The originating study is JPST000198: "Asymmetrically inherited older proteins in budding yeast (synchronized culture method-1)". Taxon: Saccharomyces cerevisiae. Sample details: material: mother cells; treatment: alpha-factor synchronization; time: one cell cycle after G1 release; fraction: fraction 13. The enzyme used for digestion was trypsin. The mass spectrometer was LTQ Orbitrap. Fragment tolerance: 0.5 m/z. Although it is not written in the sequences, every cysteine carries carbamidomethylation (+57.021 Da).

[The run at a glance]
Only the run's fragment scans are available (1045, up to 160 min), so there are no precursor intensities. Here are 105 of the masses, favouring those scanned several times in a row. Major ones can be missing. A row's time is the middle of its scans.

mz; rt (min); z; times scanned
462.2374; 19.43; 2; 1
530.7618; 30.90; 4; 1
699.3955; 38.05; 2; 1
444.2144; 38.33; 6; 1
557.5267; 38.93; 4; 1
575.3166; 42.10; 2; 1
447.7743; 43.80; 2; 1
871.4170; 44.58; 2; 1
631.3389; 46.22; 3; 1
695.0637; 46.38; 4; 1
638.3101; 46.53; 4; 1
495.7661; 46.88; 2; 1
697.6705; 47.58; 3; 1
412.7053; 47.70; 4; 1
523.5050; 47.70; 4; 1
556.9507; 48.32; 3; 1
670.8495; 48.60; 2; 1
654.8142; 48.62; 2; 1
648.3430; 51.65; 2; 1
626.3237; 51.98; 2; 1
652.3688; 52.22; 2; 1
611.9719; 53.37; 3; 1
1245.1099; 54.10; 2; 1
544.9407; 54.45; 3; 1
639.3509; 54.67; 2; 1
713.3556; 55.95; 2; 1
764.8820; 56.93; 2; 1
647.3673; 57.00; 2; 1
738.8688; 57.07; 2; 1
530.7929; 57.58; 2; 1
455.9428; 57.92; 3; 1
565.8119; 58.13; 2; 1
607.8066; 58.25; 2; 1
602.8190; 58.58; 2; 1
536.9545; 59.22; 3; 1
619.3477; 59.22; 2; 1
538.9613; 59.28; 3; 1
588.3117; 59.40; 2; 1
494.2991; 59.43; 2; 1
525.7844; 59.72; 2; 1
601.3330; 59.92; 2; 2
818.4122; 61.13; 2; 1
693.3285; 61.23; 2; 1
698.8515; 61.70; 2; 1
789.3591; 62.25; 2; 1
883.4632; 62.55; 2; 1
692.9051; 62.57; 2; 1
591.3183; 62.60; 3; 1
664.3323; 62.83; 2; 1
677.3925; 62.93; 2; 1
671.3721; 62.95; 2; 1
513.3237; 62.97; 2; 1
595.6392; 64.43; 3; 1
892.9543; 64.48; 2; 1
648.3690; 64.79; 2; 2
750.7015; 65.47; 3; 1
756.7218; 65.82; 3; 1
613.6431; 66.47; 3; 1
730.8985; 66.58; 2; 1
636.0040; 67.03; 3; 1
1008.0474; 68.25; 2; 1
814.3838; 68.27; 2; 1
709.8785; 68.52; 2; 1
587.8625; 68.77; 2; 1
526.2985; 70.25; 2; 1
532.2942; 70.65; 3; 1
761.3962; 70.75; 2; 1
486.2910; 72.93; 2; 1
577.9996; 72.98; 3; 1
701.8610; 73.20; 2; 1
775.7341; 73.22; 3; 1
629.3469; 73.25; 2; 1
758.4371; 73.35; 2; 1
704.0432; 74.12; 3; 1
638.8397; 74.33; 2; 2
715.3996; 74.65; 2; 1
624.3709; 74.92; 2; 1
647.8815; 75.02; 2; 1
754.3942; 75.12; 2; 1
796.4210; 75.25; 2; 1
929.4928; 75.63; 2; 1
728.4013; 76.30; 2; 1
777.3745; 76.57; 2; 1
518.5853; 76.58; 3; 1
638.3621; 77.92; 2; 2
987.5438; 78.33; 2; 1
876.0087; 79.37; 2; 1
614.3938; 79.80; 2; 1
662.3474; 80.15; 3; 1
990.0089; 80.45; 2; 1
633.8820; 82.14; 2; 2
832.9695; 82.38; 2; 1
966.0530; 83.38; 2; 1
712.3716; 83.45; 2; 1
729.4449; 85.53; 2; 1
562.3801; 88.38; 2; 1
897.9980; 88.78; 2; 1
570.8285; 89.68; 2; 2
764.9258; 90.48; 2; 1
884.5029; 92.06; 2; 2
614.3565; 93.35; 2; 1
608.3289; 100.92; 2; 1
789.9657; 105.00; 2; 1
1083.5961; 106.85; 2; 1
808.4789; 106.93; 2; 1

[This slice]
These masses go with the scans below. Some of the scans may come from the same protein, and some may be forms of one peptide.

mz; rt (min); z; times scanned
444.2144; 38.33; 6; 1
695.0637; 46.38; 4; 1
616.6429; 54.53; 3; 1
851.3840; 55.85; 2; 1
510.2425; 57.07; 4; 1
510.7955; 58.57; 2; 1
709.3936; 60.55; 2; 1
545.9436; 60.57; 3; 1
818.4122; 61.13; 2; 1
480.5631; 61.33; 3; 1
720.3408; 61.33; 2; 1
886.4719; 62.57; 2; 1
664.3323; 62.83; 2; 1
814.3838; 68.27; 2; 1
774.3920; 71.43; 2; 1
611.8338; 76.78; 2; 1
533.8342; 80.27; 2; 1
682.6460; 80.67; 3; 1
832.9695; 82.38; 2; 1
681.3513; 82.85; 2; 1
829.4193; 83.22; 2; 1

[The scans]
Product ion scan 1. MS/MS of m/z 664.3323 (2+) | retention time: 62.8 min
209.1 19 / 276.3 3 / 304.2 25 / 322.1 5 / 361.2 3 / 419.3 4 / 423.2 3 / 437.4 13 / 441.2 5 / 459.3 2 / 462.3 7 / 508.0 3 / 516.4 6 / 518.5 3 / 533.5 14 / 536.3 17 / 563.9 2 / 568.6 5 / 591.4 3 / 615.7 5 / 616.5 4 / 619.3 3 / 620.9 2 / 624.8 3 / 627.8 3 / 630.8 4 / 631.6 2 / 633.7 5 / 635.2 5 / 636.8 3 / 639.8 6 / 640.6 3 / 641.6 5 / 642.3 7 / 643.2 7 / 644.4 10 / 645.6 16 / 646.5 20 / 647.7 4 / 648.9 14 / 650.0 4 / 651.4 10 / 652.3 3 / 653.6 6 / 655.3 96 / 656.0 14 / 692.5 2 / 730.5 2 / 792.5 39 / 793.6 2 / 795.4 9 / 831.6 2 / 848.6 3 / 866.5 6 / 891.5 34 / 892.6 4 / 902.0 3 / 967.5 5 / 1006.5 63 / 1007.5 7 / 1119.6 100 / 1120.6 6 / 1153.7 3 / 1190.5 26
Best hit: HAIDVMQATWR, very high
Source protein: 3',5'-cyclic-nucleotide phosphodiesterase 2 (PDE2, P06776)
Assigned peaks: 361.2 y2, 462.3 y3, 533.5 y4, 792.5 y6, 891.5 y7, 1006.5 y8, 1119.6 y9, 1190.5 y10, 209.1 b2, 322.1 b3, 536.3 b5, 795.4 b7, 866.5 b8, 967.5 b9, 1153.7 b10, 644.4 y5-NH3, 304.2 b3-H2O, 419.3 b4-H2O, 437.4 y7-H2O++ or b4, 655.3 p-H2O++, 793.6 y6 isotope, 892.6 y7 isotope, 1007.5 y8 isotope, 1120.6 y9 isotope

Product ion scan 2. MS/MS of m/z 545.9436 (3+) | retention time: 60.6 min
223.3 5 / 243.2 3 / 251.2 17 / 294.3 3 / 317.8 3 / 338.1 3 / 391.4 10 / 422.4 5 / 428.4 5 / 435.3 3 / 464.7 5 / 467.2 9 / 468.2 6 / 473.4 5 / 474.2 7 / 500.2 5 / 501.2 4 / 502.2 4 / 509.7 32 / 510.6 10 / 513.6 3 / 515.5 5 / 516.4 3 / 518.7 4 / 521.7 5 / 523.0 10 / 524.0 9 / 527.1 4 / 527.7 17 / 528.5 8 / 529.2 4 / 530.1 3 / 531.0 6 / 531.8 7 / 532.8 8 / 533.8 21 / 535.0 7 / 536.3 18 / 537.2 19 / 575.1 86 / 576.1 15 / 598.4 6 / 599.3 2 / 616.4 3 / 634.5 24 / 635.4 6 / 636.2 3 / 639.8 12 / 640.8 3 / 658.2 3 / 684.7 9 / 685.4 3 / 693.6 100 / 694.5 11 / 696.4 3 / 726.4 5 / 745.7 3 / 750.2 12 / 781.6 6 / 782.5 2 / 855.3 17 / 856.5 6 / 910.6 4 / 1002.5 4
Best hit: HLPSYQEFPDKFK, very high
Source protein: Uncharacterized protein YMR315W (YMR315W, Q04869)
Assigned peaks: 294.3 y2, 422.4 y3, 537.2 y4, 634.5 y5, 781.6 y6, 391.4 y6++, 910.6 y7, 693.6 y11++, 750.2 y12++, 251.2 b2, 435.3 b4, 598.4 b5, 726.4 b6, 855.3 b7, 428.4 b7++, 1002.5 b8, 616.4 y5-H2O, 599.3 b5 isotope, 635.4 y5 isotope, 782.5 y6 isotope, 856.5 b7 isotope

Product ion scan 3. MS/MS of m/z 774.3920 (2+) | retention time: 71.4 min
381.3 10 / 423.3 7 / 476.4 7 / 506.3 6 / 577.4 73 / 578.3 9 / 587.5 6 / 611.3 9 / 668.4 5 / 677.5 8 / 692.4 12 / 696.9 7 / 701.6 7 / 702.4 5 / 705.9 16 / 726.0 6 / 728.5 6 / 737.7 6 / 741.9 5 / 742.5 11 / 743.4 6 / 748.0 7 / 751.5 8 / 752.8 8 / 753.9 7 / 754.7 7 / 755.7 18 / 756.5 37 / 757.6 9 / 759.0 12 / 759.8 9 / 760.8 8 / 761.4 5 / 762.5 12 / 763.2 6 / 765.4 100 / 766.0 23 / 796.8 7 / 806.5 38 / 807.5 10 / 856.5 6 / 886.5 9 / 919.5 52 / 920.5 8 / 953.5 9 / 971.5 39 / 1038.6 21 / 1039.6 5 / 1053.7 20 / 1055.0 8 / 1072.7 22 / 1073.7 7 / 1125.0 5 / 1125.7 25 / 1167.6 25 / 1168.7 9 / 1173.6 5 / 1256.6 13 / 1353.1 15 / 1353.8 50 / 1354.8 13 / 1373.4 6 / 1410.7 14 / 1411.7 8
Best hit: HGPMSLINDAMVTR[Label:13C(6)], moderate
Source protein: Small nuclear ribonucleoprotein Sm D2 (SMD2, Q06217), if the peptide is right
Assigned peaks: 381.3 y3, 1038.6 y9, 1125.7 y10, 1256.6 y11, 1353.8 y12, 677.5 y12++, 1410.7 y13, 705.9 y13++, 423.3 b4, 1167.6 b11, 668.4 y12-H2O++, 696.9 y13-H2O++, 765.4 p-H2O++, 1039.6 y9 isotope, 1168.7 b11 isotope, 1354.8 y12 isotope, 1411.7 y13 isotope

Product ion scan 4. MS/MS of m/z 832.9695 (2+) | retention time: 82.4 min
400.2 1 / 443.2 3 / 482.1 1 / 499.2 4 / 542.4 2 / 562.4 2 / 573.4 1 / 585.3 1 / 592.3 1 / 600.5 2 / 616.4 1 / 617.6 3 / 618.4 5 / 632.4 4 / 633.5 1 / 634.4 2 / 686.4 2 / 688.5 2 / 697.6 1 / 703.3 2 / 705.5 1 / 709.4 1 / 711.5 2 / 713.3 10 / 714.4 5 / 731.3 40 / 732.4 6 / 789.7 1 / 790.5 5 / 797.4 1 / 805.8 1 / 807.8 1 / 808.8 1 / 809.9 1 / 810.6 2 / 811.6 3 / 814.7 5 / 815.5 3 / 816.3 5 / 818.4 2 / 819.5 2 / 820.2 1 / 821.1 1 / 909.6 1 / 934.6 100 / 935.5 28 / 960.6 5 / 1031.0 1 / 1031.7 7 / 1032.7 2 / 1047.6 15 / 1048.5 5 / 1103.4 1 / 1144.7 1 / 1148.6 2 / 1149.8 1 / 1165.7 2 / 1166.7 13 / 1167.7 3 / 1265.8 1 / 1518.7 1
Best hit: no confident match

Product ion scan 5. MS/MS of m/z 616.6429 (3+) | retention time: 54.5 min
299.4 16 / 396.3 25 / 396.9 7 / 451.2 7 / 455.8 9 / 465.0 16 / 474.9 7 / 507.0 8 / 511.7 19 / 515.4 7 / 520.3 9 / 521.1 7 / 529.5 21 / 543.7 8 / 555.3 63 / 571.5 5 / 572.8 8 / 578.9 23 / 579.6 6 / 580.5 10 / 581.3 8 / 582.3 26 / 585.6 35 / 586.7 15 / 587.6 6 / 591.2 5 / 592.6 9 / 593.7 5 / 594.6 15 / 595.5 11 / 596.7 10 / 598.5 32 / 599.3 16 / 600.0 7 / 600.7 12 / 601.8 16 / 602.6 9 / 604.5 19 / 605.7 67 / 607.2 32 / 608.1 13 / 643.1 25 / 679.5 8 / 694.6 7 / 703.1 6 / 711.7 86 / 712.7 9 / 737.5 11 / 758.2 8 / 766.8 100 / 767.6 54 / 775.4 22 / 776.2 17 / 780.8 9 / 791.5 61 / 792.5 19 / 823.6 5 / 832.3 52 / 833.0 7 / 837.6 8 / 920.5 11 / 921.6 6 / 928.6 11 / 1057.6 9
Best hit: NAIQHDLQHPNEYIR, very high
Source protein: Coatomer subunit beta (SEC26, P41810)
Assigned peaks: 451.2 y3, 580.5 y4, 694.6 y5, 791.5 y6, 928.6 y7, 465.0 y7++, 585.6 y9++, 643.1 y10++, 711.7 y11++, 474.9 y11+++, 832.3 y13++, 555.3 y13+++, 578.9 y14+++, 299.4 b3, 679.5 b6, 920.5 b8, 1057.6 b9, 837.6 b14++, 921.6 b8 isotope

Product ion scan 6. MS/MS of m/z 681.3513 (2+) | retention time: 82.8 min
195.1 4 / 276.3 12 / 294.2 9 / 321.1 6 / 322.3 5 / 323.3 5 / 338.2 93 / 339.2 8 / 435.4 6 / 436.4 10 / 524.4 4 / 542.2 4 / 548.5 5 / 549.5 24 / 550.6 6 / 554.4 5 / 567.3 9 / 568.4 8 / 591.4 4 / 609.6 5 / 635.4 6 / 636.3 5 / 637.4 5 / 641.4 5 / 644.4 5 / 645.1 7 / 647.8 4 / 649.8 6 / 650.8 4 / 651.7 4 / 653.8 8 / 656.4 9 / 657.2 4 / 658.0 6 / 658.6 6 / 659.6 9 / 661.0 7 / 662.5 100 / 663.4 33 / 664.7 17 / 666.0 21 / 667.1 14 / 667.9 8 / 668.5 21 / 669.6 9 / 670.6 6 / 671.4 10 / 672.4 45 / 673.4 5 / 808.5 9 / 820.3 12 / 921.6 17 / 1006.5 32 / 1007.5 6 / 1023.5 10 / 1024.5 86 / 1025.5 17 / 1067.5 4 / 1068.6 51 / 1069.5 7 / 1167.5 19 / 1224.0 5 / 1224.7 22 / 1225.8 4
Best hit: HGVFTFLTDYR[Label:13C(6)], very high
Source protein: Dolichyl-diphosphooligosaccharide--protein glycosyltransferase subunit WBP1 (WBP1, P33767)
Assigned peaks: 820.3 y6, 921.6 y7, 1068.6 y8, 1224.7 y10, 195.1 b2, 294.2 b3, 656.4 y5-NH3, 276.3 b3-H2O, 524.4 b5-H2O, 671.4 b6-H2O, 672.4 p-H2O++, 1069.5 y8 isotope, 1225.8 y10 isotope

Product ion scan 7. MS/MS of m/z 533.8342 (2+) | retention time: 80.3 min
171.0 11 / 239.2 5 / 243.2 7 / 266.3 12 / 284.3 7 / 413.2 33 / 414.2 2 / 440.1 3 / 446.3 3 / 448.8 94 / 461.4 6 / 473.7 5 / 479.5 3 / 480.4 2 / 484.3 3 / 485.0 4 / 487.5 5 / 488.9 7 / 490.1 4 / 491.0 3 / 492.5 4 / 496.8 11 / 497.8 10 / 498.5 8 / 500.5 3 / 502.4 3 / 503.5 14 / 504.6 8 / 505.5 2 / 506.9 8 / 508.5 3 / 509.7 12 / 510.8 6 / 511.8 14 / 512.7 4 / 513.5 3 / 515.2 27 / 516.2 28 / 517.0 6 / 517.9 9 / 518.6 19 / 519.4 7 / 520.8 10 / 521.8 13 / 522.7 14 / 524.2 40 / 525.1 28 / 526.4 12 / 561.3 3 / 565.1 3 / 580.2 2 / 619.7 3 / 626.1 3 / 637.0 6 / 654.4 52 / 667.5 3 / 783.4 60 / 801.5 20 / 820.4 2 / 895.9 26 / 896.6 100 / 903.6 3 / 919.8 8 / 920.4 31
Best hit: AVIEQIFLK[Label:13C(6)], very high
Source protein: Eukaryotic initiation factor 4F subunit p150 (TIF4631, P39935)
Assigned peaks: 266.3 y2, 526.4 y4, 654.4 y5, 783.4 y6, 896.6 y7, 448.8 y7++, 498.5 y8++, 171.0 b2, 284.3 b3, 801.5 b7, 413.2 b4 or y3

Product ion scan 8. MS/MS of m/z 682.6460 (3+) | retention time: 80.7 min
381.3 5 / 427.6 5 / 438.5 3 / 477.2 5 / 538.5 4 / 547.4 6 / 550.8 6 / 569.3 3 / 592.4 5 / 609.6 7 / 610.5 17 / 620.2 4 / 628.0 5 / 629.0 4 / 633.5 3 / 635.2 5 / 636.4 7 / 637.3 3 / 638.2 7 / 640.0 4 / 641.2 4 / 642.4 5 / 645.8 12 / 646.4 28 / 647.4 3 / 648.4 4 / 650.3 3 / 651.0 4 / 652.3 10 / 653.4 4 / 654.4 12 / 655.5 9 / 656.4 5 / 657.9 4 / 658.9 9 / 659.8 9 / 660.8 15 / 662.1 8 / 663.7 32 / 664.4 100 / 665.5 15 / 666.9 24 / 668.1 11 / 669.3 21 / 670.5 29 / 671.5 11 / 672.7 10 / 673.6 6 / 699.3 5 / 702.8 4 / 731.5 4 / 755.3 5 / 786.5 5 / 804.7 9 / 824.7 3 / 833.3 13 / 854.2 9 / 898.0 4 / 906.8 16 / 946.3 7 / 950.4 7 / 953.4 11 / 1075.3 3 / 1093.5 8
Best hit: HMVSANDVVFCSGGFGFSK, very high
Source protein: Fumarate reductase 1 (FRD1, P32614)
Assigned peaks: 699.3 y7, 946.3 y9, 1093.5 y10, 547.4 y10++, 646.4 y12++, 755.3 b7, 854.2 b8, 953.4 b9, 477.2 b9++, 550.8 b10++, 702.8 b13++, 731.5 b14++, 804.7 b15++, 833.3 b16++, 906.8 b17++, 950.4 b18++

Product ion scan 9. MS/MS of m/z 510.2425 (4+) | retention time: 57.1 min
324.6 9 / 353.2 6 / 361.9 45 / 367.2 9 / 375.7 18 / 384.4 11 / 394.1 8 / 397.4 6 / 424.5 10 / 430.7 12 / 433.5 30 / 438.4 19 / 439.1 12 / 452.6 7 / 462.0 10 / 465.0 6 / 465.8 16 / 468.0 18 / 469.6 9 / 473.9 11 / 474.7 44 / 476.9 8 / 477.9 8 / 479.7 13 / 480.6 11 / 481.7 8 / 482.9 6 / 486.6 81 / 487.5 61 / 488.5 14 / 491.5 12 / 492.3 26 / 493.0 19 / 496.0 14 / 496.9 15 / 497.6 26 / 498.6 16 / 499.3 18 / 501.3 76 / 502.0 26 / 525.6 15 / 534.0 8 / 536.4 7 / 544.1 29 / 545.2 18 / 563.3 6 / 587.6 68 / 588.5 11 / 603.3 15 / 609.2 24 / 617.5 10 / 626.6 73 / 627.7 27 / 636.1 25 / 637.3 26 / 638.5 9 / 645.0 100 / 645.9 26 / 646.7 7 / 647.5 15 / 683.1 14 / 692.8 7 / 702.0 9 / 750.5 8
Best hit: TIHIGDIDSNPCCGTHLK, high
Source protein: Putative alanyl-tRNA editing protein alaX (YNL040W, P53960)
Assigned peaks: 397.4 y3, 587.6 y10++, 645.0 y11++, 637.3 b6, 750.5 b7, 433.5 b8++, 476.9 b9++, 534.0 b10++

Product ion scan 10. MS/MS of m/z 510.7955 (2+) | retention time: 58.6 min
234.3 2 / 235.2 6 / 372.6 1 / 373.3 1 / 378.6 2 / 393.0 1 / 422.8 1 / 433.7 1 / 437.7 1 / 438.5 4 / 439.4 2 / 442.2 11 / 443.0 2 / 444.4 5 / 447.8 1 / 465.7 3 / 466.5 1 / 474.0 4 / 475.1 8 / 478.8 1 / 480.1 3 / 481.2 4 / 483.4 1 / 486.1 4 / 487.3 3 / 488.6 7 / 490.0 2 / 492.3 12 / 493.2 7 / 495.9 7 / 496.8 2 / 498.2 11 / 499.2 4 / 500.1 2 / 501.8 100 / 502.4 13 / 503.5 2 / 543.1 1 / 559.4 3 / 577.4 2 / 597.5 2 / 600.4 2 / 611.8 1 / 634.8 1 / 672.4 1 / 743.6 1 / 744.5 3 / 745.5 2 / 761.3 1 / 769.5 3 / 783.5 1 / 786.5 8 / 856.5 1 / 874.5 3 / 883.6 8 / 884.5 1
Best hit: HPNIDALLK, very high
Source protein: Multicopy suppressor of SEC21 protein 27 (MST27, P53176) (or a close relative)
Assigned peaks: 444.4 y4, 786.5 y7, 883.6 y8, 442.2 y8++, 235.2 b2, 874.5 b8, 769.5 y7-NH3, 744.5 b7-NH3, 501.8 p-H2O++, 745.5 b7-NH3 isotope, 884.5 y8 isotope

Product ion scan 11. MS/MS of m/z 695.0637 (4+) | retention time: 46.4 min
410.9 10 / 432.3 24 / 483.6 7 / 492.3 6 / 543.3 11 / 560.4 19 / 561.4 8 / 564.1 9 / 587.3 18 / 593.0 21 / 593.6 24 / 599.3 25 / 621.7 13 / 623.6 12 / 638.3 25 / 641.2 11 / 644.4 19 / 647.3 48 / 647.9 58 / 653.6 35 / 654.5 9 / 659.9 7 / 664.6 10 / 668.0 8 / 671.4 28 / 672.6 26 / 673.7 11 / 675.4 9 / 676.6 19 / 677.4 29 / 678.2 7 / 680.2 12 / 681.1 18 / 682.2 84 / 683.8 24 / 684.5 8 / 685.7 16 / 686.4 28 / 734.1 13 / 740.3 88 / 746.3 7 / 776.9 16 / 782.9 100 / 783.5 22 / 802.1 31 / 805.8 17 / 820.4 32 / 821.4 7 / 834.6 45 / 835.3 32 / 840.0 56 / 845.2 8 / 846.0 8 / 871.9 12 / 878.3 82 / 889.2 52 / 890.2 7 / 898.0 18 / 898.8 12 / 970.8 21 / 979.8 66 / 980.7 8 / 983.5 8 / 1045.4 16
Best hit: RFESSINTHPHAADGSSYMEQGNNK, high
Source protein: Exosome complex component SKI6 (SKI6, P46948)
Assigned peaks: 432.3 y4, 560.4 y5, 820.4 y7, 410.9 y7++, 983.5 y8, 834.6 b7, 898.0 b17++, 979.8 b18++, 653.6 b18+++, 1045.4 b19++, 740.3 b20+++, 840.0 b23+++, 543.3 y5-NH3, 671.4 y6-H2O, 889.2 b17-H2O++, 802.1 b22+++ or b15-H2O++, 561.4 y5 isotope, 821.4 y7 isotope

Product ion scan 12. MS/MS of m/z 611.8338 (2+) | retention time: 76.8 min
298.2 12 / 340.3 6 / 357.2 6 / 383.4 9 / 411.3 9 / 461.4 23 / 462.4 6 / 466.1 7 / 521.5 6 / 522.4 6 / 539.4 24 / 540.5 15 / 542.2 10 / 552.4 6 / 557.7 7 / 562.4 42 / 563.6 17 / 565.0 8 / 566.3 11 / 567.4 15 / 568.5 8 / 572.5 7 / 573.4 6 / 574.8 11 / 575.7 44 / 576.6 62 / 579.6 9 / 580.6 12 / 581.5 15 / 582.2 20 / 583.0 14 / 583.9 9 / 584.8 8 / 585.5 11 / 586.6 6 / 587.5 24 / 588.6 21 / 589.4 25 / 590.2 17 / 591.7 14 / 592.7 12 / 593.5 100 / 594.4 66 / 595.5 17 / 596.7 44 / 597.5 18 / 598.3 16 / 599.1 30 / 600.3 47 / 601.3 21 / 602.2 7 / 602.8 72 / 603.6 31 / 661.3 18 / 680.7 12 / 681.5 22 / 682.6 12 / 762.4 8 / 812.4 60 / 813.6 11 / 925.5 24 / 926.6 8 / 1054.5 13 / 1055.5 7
Best hit: APEIMLTWQK[Label:13C(6)], very high
Source protein: Mitogen-activated protein kinase HOG1 (HOG1, P32485)
Assigned peaks: 681.5 y5, 812.4 y6, 925.5 y7, 1054.5 y8, 576.6 y9++, 298.2 b3, 411.3 b4, 542.2 b5, 602.8 p-H2O++, 682.6 y5 isotope, 813.6 y6 isotope, 926.6 y7 isotope, 1055.5 y8 isotope

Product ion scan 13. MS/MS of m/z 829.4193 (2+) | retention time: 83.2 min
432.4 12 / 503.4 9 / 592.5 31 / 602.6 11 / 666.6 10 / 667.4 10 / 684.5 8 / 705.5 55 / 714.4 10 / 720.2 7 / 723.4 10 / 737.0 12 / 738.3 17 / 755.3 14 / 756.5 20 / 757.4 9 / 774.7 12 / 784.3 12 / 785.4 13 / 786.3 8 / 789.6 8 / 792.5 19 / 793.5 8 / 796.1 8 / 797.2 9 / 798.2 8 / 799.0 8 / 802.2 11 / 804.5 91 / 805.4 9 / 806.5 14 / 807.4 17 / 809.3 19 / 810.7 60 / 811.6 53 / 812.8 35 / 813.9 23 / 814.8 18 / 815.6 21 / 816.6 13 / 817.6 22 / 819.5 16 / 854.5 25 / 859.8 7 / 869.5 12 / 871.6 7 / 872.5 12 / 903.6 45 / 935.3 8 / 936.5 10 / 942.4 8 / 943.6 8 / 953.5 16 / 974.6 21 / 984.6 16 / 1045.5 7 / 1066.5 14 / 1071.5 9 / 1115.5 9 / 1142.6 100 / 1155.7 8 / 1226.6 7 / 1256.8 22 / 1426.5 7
Best hit: GQSENPAAVVLCTVGR, very high
Source protein: Biotin--protein ligase (BPL1, P48445)
Assigned peaks: 432.4 y4, 592.5 y5, 705.5 y6, 804.5 y7, 903.6 y8, 974.6 y9, 1142.6 y11, 1256.8 y12, 737.0 y14++, 755.3 b8, 854.5 b9, 953.5 b10, 1066.5 b11, 1226.6 b12, 738.3 b8-NH3, 936.5 b10-NH3, 684.5 b7 or y13-H2O++, 805.4 y7 isotope

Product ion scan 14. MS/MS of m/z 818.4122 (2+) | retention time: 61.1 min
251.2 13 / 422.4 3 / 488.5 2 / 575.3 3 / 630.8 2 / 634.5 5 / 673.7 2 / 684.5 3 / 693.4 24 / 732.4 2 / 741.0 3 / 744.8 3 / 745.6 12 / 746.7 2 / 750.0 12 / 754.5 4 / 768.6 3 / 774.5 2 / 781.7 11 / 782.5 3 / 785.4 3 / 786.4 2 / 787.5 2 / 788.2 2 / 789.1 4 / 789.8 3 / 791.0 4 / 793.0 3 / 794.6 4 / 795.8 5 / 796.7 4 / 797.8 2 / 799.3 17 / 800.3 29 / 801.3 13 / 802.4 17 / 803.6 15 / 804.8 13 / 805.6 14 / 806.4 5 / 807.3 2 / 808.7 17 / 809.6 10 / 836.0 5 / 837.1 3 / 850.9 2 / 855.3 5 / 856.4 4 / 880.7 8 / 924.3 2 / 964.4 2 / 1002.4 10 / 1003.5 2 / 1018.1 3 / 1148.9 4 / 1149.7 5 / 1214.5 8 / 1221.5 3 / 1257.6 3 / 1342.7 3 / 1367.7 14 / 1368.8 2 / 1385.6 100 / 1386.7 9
Same neutral mass as scan 2, at another charge. Shared peaks include scan 2's b2, b7, b8, y3, y5, y6, y11++ and y12++.
Best hit: HLPSYQEFPDKFK, very high
Source protein: Uncharacterized protein YMR315W (YMR315W, Q04869)
Assigned peaks: 422.4 y3, 634.5 y5, 781.7 y6, 1385.6 y11, 693.4 y11++, 750.0 y12++, 251.2 b2, 855.3 b7, 1002.4 b8, 1214.5 b10, 1342.7 b11, 745.6 b12++, 1367.7 y11-H2O, 782.5 y6 isotope, 1003.5 b8 isotope, 1386.7 y11 isotope

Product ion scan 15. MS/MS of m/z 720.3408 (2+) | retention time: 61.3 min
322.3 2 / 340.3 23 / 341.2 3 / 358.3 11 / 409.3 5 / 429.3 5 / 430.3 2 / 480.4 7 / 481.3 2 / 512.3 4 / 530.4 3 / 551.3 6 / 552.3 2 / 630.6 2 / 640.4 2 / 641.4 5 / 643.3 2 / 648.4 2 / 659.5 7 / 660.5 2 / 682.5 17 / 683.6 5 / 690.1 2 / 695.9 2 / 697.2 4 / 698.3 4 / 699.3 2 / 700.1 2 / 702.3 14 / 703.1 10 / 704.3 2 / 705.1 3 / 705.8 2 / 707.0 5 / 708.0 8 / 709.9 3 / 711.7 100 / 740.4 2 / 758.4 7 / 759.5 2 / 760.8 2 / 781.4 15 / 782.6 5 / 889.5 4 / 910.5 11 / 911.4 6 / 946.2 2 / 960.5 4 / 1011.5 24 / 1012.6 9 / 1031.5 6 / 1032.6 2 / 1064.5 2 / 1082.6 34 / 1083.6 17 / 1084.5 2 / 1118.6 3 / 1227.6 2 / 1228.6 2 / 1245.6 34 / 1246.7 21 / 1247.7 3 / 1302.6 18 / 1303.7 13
Best hit: HGYATEVMAASFR, very high
Source protein: Transaldolase NQM1 (NQM1, P53228)
Assigned peaks: 322.3 y2, 409.3 y3, 480.4 y4, 551.3 y5, 682.5 y6, 781.4 y7, 910.5 y8, 1011.5 y9, 1082.6 y10, 1245.6 y11, 1302.6 y12, 358.3 b3, 429.3 b4, 530.4 b5, 758.4 b7, 889.5 b8, 960.5 b9, 1031.5 b10, 1118.6 b11, 1064.5 y10-H2O, 1227.6 y11-H2O, 1228.6 y11-NH3, 340.3 b3-H2O, 512.3 b5-H2O, 641.4 b6-H2O, 740.4 b7-H2O, 711.7 p-H2O++, 430.3 b4 isotope, 481.3 y4 isotope, 552.3 y5 isotope, 683.6 y6 isotope, 759.5 b7 isotope, 782.6 y7 isotope, 911.4 y8 isotope, 1012.6 y9 isotope, 1032.6 b10 isotope, 1083.6 y10 isotope, 1246.7 y11 isotope, 1303.7 y12 isotope

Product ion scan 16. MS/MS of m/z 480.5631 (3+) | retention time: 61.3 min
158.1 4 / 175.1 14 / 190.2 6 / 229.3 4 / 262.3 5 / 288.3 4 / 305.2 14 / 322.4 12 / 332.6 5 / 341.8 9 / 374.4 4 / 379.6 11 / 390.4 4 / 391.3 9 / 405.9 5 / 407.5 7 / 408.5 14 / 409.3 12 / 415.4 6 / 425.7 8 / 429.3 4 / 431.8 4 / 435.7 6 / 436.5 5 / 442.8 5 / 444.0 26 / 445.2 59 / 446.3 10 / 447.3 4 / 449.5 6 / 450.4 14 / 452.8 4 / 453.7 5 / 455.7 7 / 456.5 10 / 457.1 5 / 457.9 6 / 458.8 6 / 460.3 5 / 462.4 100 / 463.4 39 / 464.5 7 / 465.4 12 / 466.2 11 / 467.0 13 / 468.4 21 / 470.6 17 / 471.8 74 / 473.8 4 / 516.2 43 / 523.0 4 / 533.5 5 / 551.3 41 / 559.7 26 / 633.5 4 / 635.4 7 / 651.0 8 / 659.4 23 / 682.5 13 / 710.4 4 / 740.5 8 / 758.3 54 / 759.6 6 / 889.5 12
The same neutral mass as scan 15, at another charge and at about the same time. Recurring here: that scan's b4, b7, b8, y2, y5 and y6.
Best hit: HGYATEVMAASFR, very high
Source protein: Transaldolase NQM1 (NQM1, P53228)
Assigned peaks: 175.1 y1, 322.4 y2, 551.3 y5, 682.5 y6, 341.8 y6++, 455.7 y8++, 429.3 b4, 659.4 b6, 758.3 b7, 379.6 b7++, 889.5 b8, 445.2 b8++, 516.2 b10++, 559.7 b11++, 633.5 b12++, 158.1 y1-NH3, 305.2 y2-NH3, 471.8 b9-H2O++, 391.3 y7++ or y3-H2O

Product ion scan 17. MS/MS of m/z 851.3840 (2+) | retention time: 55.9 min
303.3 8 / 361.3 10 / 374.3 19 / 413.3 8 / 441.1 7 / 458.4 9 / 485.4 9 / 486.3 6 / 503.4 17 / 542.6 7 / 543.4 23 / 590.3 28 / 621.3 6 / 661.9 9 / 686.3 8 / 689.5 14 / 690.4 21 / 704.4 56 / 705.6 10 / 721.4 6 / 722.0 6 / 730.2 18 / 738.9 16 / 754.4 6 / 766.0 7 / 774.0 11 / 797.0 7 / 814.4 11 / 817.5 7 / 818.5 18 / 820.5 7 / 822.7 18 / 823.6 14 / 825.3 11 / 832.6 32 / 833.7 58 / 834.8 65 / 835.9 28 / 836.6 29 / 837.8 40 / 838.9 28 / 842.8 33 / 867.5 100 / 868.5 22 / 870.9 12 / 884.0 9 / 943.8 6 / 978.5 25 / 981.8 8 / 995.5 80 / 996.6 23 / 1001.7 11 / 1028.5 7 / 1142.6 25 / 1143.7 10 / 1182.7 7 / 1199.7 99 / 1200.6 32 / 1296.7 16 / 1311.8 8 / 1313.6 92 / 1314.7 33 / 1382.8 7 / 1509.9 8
Best hit: GPAYNGFQYNSEAGAR, very high
Source protein: Biotin--protein ligase (BPL1, P48445)
Assigned peaks: 303.3 y3, 374.3 y4, 590.3 y6, 704.4 y7, 867.5 y8, 995.5 y9, 1142.6 y10, 1199.7 y11, 1313.6 y12, 738.9 y13++, 686.3 y7-H2O, 978.5 y9-NH3, 689.5 b7-H2O, 690.4 b7-NH3, 817.5 b8-H2O, 818.5 b8-NH3, 361.3 a4, 485.4 b5-H2O or y5-H2O, 503.4 y5 or b5, 842.8 p-H2O++, 705.6 y7 isotope, 868.5 y8 isotope, 996.6 y9 isotope, 1143.7 y10 isotope, 1200.6 y11 isotope, 1314.7 y12 isotope

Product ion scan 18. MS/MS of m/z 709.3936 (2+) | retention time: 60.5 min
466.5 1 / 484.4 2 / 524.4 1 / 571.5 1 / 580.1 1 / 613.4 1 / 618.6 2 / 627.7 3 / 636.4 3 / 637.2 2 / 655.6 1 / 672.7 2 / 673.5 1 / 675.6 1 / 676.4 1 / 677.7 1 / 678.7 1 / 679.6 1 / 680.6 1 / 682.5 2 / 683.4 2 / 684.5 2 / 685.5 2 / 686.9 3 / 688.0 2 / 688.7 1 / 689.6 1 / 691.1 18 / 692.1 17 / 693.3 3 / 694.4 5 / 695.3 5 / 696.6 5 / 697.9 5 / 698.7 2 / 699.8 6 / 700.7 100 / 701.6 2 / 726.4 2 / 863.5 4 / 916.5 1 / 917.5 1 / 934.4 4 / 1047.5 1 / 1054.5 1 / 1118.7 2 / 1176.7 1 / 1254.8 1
Best hit: QLELAHLEHSLK, very high
Source protein: Phosphoacetylglucosamine mutase (PCM1, P38628)
Assigned peaks: 863.5 y7, 700.7 p-H2O++

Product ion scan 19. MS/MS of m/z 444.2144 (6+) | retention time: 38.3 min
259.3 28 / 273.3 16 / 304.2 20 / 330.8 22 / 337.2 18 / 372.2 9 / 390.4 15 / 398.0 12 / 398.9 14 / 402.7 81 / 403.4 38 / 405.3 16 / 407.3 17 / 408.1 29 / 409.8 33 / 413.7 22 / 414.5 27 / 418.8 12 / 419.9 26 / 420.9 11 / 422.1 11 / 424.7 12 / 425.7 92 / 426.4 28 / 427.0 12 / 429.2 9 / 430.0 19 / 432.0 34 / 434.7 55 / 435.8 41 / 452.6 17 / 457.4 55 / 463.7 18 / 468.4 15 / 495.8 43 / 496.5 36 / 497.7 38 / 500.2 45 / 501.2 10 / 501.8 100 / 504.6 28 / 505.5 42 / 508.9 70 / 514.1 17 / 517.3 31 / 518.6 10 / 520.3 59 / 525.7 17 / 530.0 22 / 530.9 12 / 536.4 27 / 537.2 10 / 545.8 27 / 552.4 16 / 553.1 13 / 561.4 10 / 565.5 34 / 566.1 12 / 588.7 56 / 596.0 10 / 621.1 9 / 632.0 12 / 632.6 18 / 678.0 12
Best hit: GPRPHDSENIHEQHQMHLNVER, very high
Source protein: Actin-related protein 5 (ARP5, P53946)
Assigned peaks: 304.2 y2, 403.4 y3, 517.3 y4, 520.3 y12+++, 495.8 b9++, 621.1 b11++, 457.4 b12+++

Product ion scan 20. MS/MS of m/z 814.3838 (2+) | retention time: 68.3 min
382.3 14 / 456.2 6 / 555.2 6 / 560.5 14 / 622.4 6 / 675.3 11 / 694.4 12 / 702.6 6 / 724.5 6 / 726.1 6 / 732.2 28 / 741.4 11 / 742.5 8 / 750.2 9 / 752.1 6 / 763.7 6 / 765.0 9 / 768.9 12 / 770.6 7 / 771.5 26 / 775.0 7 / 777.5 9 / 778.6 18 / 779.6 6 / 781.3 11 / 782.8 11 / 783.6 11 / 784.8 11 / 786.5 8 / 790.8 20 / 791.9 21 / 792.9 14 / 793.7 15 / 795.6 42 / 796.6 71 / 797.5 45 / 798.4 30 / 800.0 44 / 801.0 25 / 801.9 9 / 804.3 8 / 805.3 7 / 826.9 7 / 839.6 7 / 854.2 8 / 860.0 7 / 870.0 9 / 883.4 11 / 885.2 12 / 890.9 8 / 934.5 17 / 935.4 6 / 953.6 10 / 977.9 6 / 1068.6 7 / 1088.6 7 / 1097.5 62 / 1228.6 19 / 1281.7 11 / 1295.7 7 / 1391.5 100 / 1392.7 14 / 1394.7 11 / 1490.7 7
Best hit: HVYMYCVDNVLSK, very high
Source protein: UDP-N-acetylglucosamine pyrophosphorylase (QRI1, P43123)
Assigned peaks: 560.5 y5, 675.3 y6, 934.5 y8, 1097.5 y9, 1228.6 y10, 1391.5 y11, 1490.7 y12, 694.4 b5, 854.2 b6, 953.6 b7, 1068.6 b8, 1281.7 b10, 1394.7 b11, 741.4 b12++, 382.3 b3-H2O

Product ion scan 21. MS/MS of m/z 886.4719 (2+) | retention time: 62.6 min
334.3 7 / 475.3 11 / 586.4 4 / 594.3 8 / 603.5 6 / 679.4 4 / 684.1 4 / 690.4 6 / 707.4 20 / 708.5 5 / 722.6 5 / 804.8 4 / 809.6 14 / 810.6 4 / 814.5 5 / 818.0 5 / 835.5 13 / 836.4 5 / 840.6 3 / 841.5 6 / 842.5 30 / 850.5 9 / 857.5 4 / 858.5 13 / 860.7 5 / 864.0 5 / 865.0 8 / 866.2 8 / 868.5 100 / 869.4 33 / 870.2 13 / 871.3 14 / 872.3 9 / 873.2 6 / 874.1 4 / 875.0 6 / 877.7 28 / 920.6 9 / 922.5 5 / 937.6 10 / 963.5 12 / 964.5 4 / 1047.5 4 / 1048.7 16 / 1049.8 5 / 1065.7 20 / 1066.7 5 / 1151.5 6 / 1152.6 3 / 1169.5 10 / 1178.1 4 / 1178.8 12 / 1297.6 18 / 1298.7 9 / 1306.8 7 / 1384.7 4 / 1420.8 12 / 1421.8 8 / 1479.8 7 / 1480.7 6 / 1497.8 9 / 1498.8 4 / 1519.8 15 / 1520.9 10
Best hit: HDVNQIQQSLQSIQK[Label:13C(6)], very high
Source protein: Importin beta-like protein KAP122 (KAP122, P32767)
Assigned peaks: 722.6 y6, 809.6 y7, 937.6 y8, 1065.7 y9, 1178.8 y10, 1306.8 y11, 1420.8 y12, 1519.8 y13, 818.0 y14++, 594.3 b5, 707.4 b6, 835.5 b7, 963.5 b8, 920.6 y8-NH3, 1047.5 y9-H2O, 1048.7 y9-NH3, 334.3 b3-H2O, 690.4 b6-NH3, 679.4 a6, 877.7 p-H2O++, 708.5 b6 isotope, 810.6 y7 isotope, 836.4 b7 isotope, 964.5 b8 isotope, 1049.8 y9-NH3 isotope, 1066.7 y9 isotope, 1421.8 y12 isotope, 1520.9 y13 isotope

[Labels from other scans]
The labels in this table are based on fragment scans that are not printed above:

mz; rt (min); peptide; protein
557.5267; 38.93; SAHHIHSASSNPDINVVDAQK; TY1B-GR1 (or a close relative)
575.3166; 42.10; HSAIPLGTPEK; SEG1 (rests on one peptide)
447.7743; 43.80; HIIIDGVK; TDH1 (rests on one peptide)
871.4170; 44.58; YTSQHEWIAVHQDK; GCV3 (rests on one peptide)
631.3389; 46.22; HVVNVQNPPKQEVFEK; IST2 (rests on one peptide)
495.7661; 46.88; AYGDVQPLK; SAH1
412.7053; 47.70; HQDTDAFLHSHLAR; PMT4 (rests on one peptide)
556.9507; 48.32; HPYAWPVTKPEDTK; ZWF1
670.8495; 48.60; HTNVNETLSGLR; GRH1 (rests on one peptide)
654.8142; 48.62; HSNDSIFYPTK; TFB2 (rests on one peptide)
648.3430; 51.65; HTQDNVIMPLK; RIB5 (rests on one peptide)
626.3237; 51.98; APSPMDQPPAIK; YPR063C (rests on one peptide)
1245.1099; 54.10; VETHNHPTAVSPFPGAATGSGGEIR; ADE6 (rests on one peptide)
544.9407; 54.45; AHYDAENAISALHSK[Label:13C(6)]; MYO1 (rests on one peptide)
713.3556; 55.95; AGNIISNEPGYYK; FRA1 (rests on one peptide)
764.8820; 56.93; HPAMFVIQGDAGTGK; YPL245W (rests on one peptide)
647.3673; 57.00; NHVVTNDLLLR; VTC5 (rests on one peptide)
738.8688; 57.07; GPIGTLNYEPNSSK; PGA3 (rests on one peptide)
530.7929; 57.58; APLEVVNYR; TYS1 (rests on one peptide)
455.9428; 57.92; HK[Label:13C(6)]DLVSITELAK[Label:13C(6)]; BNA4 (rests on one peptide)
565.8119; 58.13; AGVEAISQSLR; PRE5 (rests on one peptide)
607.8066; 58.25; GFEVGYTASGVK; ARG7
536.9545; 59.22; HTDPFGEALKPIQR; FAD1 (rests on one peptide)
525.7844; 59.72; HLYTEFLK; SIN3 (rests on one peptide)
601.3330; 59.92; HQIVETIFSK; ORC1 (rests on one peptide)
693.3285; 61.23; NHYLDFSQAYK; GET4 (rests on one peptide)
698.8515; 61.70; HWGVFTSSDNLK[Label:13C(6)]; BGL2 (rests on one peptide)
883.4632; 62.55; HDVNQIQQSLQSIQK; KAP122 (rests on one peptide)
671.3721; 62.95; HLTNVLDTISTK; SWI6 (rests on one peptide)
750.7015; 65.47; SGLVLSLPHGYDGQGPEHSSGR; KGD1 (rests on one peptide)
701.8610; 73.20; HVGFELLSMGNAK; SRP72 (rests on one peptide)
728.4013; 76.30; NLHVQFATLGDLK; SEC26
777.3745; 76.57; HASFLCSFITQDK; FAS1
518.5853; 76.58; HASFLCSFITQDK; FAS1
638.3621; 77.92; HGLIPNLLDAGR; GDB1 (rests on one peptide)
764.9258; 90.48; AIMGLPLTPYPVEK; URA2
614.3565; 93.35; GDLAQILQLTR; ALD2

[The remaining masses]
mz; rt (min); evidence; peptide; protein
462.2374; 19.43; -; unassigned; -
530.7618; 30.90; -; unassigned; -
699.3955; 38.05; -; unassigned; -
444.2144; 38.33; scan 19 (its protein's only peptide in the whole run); GPRPHDSENIHEQHQMHLNVER; ARP5 (rests on one peptide)
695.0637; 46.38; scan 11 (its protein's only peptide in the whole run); RFESSINTHPHAADGSSYMEQGNNK; SKI6 (rests on one peptide)
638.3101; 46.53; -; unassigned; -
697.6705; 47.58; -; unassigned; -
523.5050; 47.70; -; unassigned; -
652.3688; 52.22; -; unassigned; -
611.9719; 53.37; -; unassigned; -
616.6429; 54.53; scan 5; NAIQHDLQHPNEYIR; SEC26
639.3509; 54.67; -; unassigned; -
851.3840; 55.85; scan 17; GPAYNGFQYNSEAGAR; BPL1
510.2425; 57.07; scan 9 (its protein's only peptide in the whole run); TIHIGDIDSNPCCGTHLK; YNL040W (rests on one peptide)
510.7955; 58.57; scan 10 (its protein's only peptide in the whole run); HPNIDALLK; MST27 (or a close relative) (rests on one peptide)
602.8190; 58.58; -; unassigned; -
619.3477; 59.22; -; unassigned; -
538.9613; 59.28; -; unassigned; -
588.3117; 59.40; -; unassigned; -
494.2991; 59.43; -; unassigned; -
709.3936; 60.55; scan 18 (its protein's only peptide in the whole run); QLELAHLEHSLK; PCM1 (rests on one peptide)
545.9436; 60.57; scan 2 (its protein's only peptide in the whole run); HLPSYQEFPDKFK; YMR315W (rests on one peptide)
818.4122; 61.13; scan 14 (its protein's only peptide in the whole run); HLPSYQEFPDKFK; YMR315W (rests on one peptide)
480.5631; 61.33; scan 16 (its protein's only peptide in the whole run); HGYATEVMAASFR; NQM1 (rests on one peptide)
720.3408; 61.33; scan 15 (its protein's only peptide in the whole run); HGYATEVMAASFR; NQM1 (rests on one peptide)
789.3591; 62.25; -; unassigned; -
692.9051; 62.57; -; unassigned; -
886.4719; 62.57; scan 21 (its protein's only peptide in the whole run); HDVNQIQQSLQSIQK[Label:13C(6)]; KAP122 (rests on one peptide)
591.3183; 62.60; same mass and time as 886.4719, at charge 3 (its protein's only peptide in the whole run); HDVNQIQQSLQSIQK[Label:13C(6)]; KAP122 (rests on one peptide)
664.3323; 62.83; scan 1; HAIDVMQATWR; PDE2
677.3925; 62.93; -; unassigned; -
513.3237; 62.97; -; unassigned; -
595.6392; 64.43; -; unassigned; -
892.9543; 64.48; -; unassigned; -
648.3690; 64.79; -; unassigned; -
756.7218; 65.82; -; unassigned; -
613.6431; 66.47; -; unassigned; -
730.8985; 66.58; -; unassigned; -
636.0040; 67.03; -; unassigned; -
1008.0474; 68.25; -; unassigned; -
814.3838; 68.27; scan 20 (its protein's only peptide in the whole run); HVYMYCVDNVLSK; QRI1 (rests on one peptide)
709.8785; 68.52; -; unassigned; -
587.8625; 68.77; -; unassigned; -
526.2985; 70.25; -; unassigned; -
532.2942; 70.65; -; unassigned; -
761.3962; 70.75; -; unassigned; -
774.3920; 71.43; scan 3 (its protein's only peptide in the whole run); HGPMSLINDAMVTR[Label:13C(6)] (uncertain); SMD2, if the peptide is right (rests on one peptide)
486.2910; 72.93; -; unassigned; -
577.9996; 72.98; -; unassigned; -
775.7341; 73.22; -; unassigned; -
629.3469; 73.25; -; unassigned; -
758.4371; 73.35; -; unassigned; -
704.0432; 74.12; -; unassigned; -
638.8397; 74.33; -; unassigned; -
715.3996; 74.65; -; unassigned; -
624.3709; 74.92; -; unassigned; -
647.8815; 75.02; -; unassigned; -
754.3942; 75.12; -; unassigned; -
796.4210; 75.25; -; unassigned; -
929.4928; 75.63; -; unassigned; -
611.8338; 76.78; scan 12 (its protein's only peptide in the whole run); APEIMLTWQK[Label:13C(6)]; HOG1 (rests on one peptide)
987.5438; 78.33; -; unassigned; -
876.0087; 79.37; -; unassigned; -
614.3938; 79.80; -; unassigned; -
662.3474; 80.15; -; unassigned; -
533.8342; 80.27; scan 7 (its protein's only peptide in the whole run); AVIEQIFLK[Label:13C(6)]; TIF4631 (rests on one peptide)
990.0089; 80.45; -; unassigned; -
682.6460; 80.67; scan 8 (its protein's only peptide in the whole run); HMVSANDVVFCSGGFGFSK; FRD1 (rests on one peptide)
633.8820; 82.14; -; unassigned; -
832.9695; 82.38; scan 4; unassigned; -
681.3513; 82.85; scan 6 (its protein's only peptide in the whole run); HGVFTFLTDYR[Label:13C(6)]; WBP1 (rests on one peptide)
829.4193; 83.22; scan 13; GQSENPAAVVLCTVGR; BPL1
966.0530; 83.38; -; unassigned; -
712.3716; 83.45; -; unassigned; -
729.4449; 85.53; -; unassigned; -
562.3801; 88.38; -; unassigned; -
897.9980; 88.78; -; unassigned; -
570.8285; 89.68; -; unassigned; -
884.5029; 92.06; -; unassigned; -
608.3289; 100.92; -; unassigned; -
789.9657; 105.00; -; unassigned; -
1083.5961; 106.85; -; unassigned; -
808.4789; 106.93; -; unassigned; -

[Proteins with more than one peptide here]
- Scans 13 and 17: 2 peptides of Biotin--protein ligase (BPL1, P48445). These scans cover residues 125-140 and 191-206 of its 690 residues.